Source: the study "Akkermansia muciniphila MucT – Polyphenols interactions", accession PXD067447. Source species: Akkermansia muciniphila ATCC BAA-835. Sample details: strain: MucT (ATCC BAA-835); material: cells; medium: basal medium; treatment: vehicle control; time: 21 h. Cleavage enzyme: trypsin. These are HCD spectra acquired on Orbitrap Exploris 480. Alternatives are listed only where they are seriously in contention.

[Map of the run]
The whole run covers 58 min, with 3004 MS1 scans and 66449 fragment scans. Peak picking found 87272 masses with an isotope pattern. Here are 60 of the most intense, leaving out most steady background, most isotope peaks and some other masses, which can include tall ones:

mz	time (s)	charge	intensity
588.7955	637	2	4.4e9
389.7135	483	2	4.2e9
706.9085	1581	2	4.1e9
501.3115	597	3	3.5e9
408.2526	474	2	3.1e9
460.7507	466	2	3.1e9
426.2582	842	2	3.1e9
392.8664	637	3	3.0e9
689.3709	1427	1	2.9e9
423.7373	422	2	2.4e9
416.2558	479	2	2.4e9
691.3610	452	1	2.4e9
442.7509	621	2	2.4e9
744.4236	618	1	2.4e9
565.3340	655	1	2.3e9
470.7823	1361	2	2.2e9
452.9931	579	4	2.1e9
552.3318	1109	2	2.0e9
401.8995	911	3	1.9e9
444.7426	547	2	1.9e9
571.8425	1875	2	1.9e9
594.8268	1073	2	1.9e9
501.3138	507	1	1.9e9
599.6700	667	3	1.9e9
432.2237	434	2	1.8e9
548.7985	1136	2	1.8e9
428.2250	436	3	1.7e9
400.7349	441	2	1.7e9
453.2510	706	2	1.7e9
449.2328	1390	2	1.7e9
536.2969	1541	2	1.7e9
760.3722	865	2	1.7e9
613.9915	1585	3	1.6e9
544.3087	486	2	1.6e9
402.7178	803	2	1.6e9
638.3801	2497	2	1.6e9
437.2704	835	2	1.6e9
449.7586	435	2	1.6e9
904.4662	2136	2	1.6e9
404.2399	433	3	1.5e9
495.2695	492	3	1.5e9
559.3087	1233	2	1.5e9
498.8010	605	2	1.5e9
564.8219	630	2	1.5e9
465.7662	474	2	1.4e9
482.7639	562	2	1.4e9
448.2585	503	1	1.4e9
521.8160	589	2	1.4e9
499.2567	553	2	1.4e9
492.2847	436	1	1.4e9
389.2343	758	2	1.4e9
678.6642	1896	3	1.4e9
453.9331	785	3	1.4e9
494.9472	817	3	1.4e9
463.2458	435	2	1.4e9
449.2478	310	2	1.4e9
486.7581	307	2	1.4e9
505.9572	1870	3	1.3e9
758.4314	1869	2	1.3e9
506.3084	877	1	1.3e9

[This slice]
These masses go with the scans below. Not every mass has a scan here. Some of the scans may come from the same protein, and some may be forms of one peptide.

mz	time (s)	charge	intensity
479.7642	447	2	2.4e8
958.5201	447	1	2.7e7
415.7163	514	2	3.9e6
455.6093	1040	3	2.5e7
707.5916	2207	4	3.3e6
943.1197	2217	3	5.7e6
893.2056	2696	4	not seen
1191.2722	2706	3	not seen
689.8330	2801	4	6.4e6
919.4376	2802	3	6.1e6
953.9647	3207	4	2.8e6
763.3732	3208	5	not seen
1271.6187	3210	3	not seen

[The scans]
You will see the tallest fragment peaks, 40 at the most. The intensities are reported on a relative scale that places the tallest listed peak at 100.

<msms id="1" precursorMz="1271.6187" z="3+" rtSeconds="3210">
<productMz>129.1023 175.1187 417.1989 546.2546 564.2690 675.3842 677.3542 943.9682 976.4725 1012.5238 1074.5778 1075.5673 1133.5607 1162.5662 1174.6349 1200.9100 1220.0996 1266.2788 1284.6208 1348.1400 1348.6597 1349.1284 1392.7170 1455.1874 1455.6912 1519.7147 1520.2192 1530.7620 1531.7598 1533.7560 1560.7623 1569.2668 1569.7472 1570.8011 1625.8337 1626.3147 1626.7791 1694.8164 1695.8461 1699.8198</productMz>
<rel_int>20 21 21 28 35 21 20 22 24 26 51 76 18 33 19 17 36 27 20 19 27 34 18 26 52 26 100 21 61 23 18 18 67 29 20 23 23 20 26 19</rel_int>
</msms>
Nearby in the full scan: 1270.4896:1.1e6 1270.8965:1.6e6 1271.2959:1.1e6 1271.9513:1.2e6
Interpreted peaks: {"675.38": "y6", "976.47": "y9", "1348.14": "y25++", "417.20": "b4", "564.27": "b5", "677.35": "b6", "1569.75": "b29++", "129.10": "y1-H2O", "546.25": "b5-H2O"}
Likeliest peptide: LTDSFLVENVEEGCAHAIHNAEVMKVGEDVMANLK (toss-up, 60%)

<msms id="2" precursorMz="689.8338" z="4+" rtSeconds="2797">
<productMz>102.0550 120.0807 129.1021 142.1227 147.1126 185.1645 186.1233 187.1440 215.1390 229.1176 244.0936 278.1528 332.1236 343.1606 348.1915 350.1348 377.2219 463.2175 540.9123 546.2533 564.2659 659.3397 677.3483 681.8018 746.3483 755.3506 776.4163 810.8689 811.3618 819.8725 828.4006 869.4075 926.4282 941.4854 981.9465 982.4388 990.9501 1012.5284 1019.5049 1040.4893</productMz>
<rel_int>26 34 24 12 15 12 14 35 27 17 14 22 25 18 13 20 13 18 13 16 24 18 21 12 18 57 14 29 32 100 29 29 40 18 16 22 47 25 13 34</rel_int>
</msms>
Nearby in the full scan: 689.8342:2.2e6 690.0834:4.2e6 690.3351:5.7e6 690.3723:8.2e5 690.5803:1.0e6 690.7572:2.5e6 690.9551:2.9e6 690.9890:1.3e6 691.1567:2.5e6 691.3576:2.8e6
Interpreted peaks: {"147.11": "y1", "278.15": "y2", "377.22": "y3", "828.40": "y7", "941.49": "y8", "1012.53": "y9", "755.35": "y14++", "819.87": "y15++", "869.41": "y16++", "926.43": "y17++", "990.95": "y18++", "1040.49": "y19++", "215.14": "b2", "564.27": "b5", "677.35": "b6", "776.42": "b7", "1019.50": "b9", "129.10": "y1-H2O", "746.35": "y14-H2O++", "810.87": "y15-H2O++", "981.95": "y18-H2O++", "982.44": "y18-NH3++", "546.25": "b5-H2O", "659.34": "b6-H2O", "187.14": "a2", "229.12": "internal-VE", "244.09": "internal-EN", "332.12": "internal-DSF-H2O", "343.16": "internal-VEN", "348.19": "internal-SFL", "350.13": "internal-DSF", "463.22": "internal-DSFL", "102.06": "imm. E", "120.08": "imm. F"}
Likeliest peptide: LTDSFLVENVEEGCAHAIHNAEVMK (toss-up, 50%); else LTDSFLVENVEEGCAHALHNAEVMK (toss-up, 50%)

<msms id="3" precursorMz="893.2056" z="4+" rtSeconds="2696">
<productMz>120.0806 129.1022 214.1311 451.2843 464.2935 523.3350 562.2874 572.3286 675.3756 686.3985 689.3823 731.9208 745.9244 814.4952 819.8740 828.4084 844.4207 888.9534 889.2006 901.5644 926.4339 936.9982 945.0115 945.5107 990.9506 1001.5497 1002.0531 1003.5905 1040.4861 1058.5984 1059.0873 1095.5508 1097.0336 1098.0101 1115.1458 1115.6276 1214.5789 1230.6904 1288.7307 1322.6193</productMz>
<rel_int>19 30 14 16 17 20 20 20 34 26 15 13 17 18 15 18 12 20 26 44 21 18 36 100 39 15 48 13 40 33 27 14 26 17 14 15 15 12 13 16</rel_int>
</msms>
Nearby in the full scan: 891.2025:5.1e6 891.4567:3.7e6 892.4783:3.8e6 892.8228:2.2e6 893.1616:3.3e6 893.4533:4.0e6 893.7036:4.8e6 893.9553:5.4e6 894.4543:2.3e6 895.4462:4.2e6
Interpreted peaks: {"828.41": "y7", "819.87": "y15++", "926.43": "y17++", "990.95": "y18++", "1040.49": "y19++", "1097.03": "y20++", "214.13": "b2", "523.34": "b5", "686.40": "b6", "814.50": "b7", "464.29": "b8++", "572.33": "b10++", "1230.69": "b11", "689.38": "b12++", "745.92": "b13++", "129.10": "y1-H2O", "888.95": "parent-NH3++++", "120.08": "imm. F", "889.20": "parent-NH3++++ 13C"}
Likeliest peptide: GRPVIYKLTDSFLVENVEEGCAHAIHNAEVMK (toss-up, 45%); else GRPVIYKLTDSFLVENVEEGCAHALHNAEVMK (toss-up, 45%)

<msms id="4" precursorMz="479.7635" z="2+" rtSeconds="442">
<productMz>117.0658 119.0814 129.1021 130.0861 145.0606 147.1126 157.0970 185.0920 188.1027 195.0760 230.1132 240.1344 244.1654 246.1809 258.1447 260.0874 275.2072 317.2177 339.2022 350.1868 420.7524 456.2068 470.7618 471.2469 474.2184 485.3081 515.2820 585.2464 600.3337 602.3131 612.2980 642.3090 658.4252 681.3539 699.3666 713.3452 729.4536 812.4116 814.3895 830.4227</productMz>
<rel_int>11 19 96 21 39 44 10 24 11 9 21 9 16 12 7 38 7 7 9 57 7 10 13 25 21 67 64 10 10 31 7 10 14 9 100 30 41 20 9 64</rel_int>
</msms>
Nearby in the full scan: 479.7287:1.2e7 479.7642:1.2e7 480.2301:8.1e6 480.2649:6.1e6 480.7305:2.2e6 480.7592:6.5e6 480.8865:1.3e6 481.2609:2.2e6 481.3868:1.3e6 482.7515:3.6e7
Interpreted peaks: {"147.11": "y1", "246.18": "y2", "317.22": "y3", "485.31": "y5", "600.33": "y6", "830.42": "y8", "474.22": "b4", "642.31": "b6", "713.35": "b7", "812.41": "b8", "129.10": "y1-H2O", "130.09": "y1-NH3", "456.21": "b4-H2O", "470.76": "parent-H2O++", "471.25": "parent-NH3++", "240.13": "internal-PAA", "339.20": "internal-PAAV"}
Likeliest peptide: KTEDPAAVK (near certain, 99%)
Likely co-fragmented peptide: SGDPSPSSPK, charge 2, m/z 479.73; its peaks: b2 145.06, y2 244.17, b3 260.09, y5 515.28, y6 602.31, y7 699.37, y8 814.39

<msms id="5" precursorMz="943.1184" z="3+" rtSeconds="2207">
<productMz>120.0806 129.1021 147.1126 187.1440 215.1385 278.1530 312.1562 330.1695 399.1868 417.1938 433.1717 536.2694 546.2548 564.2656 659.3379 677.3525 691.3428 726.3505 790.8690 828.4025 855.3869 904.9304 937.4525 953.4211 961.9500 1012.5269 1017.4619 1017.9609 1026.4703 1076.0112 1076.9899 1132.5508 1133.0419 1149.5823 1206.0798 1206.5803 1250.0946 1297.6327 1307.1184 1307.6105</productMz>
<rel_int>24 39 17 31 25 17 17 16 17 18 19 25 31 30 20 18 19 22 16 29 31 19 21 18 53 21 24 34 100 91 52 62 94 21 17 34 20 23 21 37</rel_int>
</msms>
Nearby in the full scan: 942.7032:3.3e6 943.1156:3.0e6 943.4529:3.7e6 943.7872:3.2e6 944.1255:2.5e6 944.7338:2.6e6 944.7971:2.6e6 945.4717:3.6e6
Interpreted peaks: {"147.11": "y1", "278.15": "y2", "691.34": "y6", "828.40": "y7", "1012.53": "y9", "1149.58": "y10", "726.35": "y13++", "790.87": "y14++", "855.39": "y15++", "904.93": "y16++", "961.95": "y17++", "1026.47": "y18++", "1076.01": "y19++", "1132.55": "y20++", "1206.08": "y21++", "1307.12": "y23++", "215.14": "b2", "330.17": "b3", "417.19": "b4", "564.27": "b5", "677.35": "b6", "129.10": "y1-H2O", "953.42": "y17-NH3++", "1017.46": "y18-H2O++", "1017.96": "y18-NH3++", "312.16": "b3-H2O", "399.19": "b4-H2O", "546.25": "b5-H2O", "659.34": "b6-H2O", "187.14": "a2", "536.27": "a5", "937.45": "parent-NH3+++", "120.08": "imm. F", "1206.58": "y21++ 13C", "1307.61": "y23++ 13C"}
Likeliest peptide: LTDSFLVENVEEGC[Propionamide]AHAIHNAEVMK (long shot, 35%); else LTDSFLVENVEEGC[Propionamide]AHALHNAEVMK (long shot, 35%)

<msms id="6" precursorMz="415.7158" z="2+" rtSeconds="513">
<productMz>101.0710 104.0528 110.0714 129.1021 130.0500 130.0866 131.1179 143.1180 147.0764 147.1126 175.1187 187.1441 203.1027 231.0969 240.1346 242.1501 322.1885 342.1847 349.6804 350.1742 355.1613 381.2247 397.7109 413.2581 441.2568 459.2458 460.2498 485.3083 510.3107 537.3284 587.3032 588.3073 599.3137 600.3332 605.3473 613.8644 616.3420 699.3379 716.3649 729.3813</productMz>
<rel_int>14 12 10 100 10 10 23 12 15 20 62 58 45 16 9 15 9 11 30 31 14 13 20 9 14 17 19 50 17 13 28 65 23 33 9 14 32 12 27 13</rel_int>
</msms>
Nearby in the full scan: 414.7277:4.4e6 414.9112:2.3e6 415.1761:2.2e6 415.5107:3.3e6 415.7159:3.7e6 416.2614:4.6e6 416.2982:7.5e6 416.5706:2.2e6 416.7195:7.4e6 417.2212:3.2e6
Against scan 4, the neutral mass is about 128.10 Da lighter. The peaks in common include that scan's y1, y5 and y6.
Interpreted peaks: {"147.11": "y1", "485.31": "y5", "600.33": "y6", "729.38": "y7", "231.10": "b2", "129.10": "y1-H2O", "130.09": "y1-NH3", "203.10": "a2"}
Likeliest peptide: TEDPAAVK (near certain, 99%)

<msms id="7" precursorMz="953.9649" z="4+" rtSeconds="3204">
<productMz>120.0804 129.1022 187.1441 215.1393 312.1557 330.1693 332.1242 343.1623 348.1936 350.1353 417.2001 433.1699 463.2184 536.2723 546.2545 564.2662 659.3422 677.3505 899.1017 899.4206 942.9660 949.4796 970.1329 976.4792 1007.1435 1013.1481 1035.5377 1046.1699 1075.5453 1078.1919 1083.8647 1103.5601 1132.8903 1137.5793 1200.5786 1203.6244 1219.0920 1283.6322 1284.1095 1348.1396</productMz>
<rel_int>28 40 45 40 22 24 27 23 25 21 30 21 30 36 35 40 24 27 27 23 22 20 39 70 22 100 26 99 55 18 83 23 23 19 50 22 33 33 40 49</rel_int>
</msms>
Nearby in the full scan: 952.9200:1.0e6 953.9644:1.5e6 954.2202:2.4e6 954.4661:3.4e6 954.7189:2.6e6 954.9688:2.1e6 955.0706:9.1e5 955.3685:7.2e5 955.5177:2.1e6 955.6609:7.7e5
Interpreted peaks: {"976.48": "y9", "1075.55": "y10", "942.97": "y17++", "1103.56": "y20++", "1219.09": "y23++", "1283.63": "y24++", "1348.14": "y25++", "899.10": "y25+++", "970.13": "y27+++", "1013.15": "y28+++", "1046.17": "y29+++", "1083.86": "y30+++", "1132.89": "y31+++", "215.14": "b2", "330.17": "b3", "417.20": "b4", "564.27": "b5", "677.35": "b6", "129.10": "y1-H2O", "312.16": "b3-H2O", "546.25": "b5-H2O", "659.34": "b6-H2O", "899.42": "b17-H2O++", "187.14": "a2", "536.27": "a5", "332.12": "internal-DSF-H2O", "343.16": "internal-VEN", "348.19": "internal-SFL", "350.14": "internal-DSF", "463.22": "internal-DSFL", "120.08": "imm. F"}
Likeliest peptide: LTDSFLVENVEEGCAHAIHNAEVMKVGEDVMANLK (very likely, 90%)

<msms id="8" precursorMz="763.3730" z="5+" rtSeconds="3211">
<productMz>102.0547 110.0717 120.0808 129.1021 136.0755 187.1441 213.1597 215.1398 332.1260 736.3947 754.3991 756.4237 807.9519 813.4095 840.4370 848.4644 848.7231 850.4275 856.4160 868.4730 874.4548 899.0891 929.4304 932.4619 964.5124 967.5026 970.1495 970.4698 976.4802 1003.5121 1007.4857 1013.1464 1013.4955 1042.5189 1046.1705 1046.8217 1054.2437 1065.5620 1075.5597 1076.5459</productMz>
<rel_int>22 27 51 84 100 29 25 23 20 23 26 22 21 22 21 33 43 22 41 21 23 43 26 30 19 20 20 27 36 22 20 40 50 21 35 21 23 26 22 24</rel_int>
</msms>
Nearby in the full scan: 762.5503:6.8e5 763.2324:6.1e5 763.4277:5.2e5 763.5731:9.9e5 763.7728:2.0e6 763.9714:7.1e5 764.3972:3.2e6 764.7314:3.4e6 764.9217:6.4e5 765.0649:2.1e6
Same neutral mass as scan 7, in a different charge state and at about the same time. The peaks in common include that scan's b2, y9, y10, y25+++, y28+++ and y29+++.
Interpreted peaks: {"976.48": "y9", "1075.56": "y10", "874.45": "y16++", "899.09": "y25+++", "1013.15": "y28+++", "1046.17": "y29+++", "215.14": "b2", "1046.82": "b29+++", "129.10": "y1-H2O", "187.14": "a2", "102.05": "imm. E", "110.07": "imm. H", "120.08": "imm. F"}
Likeliest peptide: LTDSFLVENVEEGCAHAIHNAEVMKVGEDVMANLK (toss-up, 60%)

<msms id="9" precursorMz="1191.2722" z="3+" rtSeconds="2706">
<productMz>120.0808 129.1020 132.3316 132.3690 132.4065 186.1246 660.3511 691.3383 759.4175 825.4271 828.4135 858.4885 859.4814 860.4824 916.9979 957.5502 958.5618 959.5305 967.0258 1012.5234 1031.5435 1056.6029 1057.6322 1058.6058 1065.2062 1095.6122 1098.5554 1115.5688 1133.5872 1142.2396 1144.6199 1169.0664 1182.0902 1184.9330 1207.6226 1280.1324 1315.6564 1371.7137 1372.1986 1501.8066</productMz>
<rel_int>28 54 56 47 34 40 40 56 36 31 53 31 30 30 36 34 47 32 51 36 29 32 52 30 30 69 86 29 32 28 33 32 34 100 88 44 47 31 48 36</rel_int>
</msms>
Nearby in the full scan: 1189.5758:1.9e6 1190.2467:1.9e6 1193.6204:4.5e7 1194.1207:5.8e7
Interpreted peaks: {"691.34": "y6", "828.41": "y7", "1012.52": "y9", "967.03": "b17++", "1031.54": "b18++", "1280.13": "b23++", "1315.66": "b24++", "1372.20": "b25++", "129.10": "y1-H2O", "1115.57": "b20-H2O++", "1184.93": "parent-H2O+++", "120.08": "imm. F"}
Likeliest peptide: GRPVIYKLTDSFLVEN[Deamidated]VEEGCAHAIHNAEVMK picked at isotope +1 (toss-up, 45%); else GRPVIYKLTDSFLVENVEEGCAHAIHNAEVMK picked at isotope +2 (long shot, 5%); else GRPVIYKLTDSFLVENVEEGCAHALHNAEVMK picked at isotope +2 (long shot, 5%)

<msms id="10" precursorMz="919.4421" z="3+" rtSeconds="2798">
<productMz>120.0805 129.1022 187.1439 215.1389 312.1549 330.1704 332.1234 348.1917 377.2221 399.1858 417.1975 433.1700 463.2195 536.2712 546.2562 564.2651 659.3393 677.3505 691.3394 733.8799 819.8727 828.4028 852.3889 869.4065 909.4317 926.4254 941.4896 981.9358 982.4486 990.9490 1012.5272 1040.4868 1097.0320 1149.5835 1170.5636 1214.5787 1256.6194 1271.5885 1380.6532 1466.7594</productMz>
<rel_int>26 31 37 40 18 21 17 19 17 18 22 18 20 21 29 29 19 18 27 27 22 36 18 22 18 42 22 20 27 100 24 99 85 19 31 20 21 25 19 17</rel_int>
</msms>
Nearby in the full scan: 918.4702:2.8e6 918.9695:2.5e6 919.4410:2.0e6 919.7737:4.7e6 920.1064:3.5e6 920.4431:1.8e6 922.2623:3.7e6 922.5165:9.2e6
Interpreted peaks: {"377.22": "y3", "691.34": "y6", "828.40": "y7", "941.49": "y8", "1012.53": "y9", "1149.58": "y10", "1380.65": "y13", "819.87": "y15++", "869.41": "y16++", "926.43": "y17++", "990.95": "y18++", "1040.49": "y19++", "1097.03": "y20++", "1170.56": "y21++", "1271.59": "y23++", "215.14": "b2", "417.20": "b4", "564.27": "b5", "677.35": "b6", "129.10": "y1-H2O", "981.94": "y18-H2O++", "312.15": "b3-H2O", "399.19": "b4-H2O", "546.26": "b5-H2O", "659.34": "b6-H2O", "187.14": "a2", "536.27": "a5", "348.19": "internal-SFL", "463.22": "internal-DSFL", "120.08": "imm. F"}
Likeliest peptide: LTDSFLVENVEEGCAHAIHNAEVMK (toss-up, 50%); else LTDSFLVENVEEGCAHALHNAEVMK (toss-up, 50%)

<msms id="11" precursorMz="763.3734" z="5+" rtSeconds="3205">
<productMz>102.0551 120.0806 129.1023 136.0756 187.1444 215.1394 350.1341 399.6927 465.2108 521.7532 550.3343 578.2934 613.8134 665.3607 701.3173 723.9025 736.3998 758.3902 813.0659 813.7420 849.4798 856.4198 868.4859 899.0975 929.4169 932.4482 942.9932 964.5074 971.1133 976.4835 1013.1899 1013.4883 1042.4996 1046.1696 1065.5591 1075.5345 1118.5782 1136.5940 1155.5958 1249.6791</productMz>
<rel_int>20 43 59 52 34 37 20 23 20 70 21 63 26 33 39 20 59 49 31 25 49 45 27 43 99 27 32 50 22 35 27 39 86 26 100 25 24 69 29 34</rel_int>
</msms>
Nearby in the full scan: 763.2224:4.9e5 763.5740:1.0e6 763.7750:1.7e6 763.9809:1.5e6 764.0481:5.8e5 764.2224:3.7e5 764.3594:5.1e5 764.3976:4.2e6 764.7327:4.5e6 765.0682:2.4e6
The same neutral mass as scan 7, at another charge and at about the same time. Recurring here: that scan's b2, y9, y10, y25+++ and y29+++.
Interpreted peaks: {"976.48": "y9", "1075.53": "y10", "813.07": "y23+++", "899.10": "y25+++", "1046.17": "y29+++", "215.14": "b2", "1118.58": "b10", "129.10": "y1-H2O", "187.14": "a2", "102.06": "imm. E", "120.08": "imm. F"}
Likeliest peptide: LTDSFLVENVEEGCAHAIHNAEVMKVGEDVMANLK (toss-up, 60%)

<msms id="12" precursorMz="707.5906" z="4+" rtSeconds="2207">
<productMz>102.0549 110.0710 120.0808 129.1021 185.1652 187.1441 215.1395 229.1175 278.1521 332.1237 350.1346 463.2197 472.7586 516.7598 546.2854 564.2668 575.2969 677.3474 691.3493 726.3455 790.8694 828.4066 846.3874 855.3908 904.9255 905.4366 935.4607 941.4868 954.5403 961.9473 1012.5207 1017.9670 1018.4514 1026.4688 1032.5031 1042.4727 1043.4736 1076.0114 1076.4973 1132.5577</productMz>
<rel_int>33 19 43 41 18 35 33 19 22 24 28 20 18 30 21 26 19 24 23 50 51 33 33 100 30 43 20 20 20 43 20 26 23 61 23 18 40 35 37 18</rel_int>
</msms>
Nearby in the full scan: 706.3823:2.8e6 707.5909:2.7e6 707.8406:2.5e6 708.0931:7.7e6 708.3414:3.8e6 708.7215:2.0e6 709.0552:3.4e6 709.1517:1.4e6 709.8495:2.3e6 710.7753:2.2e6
Interpreted peaks: {"278.15": "y2", "691.35": "y6", "828.41": "y7", "941.49": "y8", "1012.52": "y9", "575.30": "y10++", "726.35": "y13++", "790.87": "y14++", "855.39": "y15++", "904.93": "y16++", "961.95": "y17++", "1026.47": "y18++", "1076.01": "y19++", "1132.56": "y20++", "905.44": "y24+++", "215.14": "b2", "564.27": "b5", "677.35": "b6", "129.10": "y1-H2O", "846.39": "y15-H2O++", "1017.97": "y18-NH3++", "187.14": "a2", "229.12": "internal-VE", "332.12": "internal-DSF-H2O", "350.13": "internal-DSF", "463.22": "internal-DSFL", "102.05": "imm. E", "110.07": "imm. H", "120.08": "imm. F"}
Likeliest peptide: LTDSFLVENVEEGC[Propionamide]AHAIHNAEVMK (long shot, 35%); else LTDSFLVENVEEGC[Propionamide]AHALHNAEVMK (long shot, 35%)

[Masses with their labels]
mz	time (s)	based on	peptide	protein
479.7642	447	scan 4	KTEDPAAVK	SSS sodium solute transporter superfamily (B2UQR7)
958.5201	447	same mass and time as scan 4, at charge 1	KTEDPAAVK	SSS sodium solute transporter superfamily (B2UQR7)
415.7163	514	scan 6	TEDPAAVK	SSS sodium solute transporter superfamily (B2UQR7)
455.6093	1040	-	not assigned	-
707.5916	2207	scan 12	LTDSFLVENVEEGC[Propionamide]AHAIHNAEVMK (only a guess)	SSS sodium solute transporter superfamily (B2UQR7), if the peptide is right
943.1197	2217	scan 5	LTDSFLVENVEEGC[Propionamide]AHAIHNAEVMK (only a guess)	SSS sodium solute transporter superfamily (B2UQR7), if the peptide is right
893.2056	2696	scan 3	GRPVIYKLTDSFLVENVEEGCAHAIHNAEVMK (I or L uncertain)	SSS sodium solute transporter superfamily (B2UQR7)
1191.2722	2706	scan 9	GRPVIYKLTDSFLVEN[Deamidated]VEEGCAHAIHNAEVMK picked at isotope +1 (only a guess)	SSS sodium solute transporter superfamily (B2UQR7), if the peptide is right
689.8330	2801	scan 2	LTDSFLVENVEEGCAHAIHNAEVMK (I or L uncertain)	SSS sodium solute transporter superfamily (B2UQR7)
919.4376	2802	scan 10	LTDSFLVENVEEGCAHAIHNAEVMK (I or L uncertain)	SSS sodium solute transporter superfamily (B2UQR7)
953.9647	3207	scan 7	LTDSFLVENVEEGCAHAIHNAEVMKVGEDVMANLK	SSS sodium solute transporter superfamily (B2UQR7)
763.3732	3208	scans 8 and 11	LTDSFLVENVEEGCAHAIHNAEVMKVGEDVMANLK (uncertain)	SSS sodium solute transporter superfamily (B2UQR7), if the peptide is right
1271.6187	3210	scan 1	LTDSFLVENVEEGCAHAIHNAEVMKVGEDVMANLK (uncertain)	SSS sodium solute transporter superfamily (B2UQR7), if the peptide is right

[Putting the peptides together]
- Scans 2, 3, 4, 6, 7 and 10: 5 peptides of SSS sodium solute transporter superfamily (Amuc_0970, B2UQR7). These scans cover residues 447-497 of its 765 residues. Scans 1, 5, 8, 9, 11 and 12 may belong here too.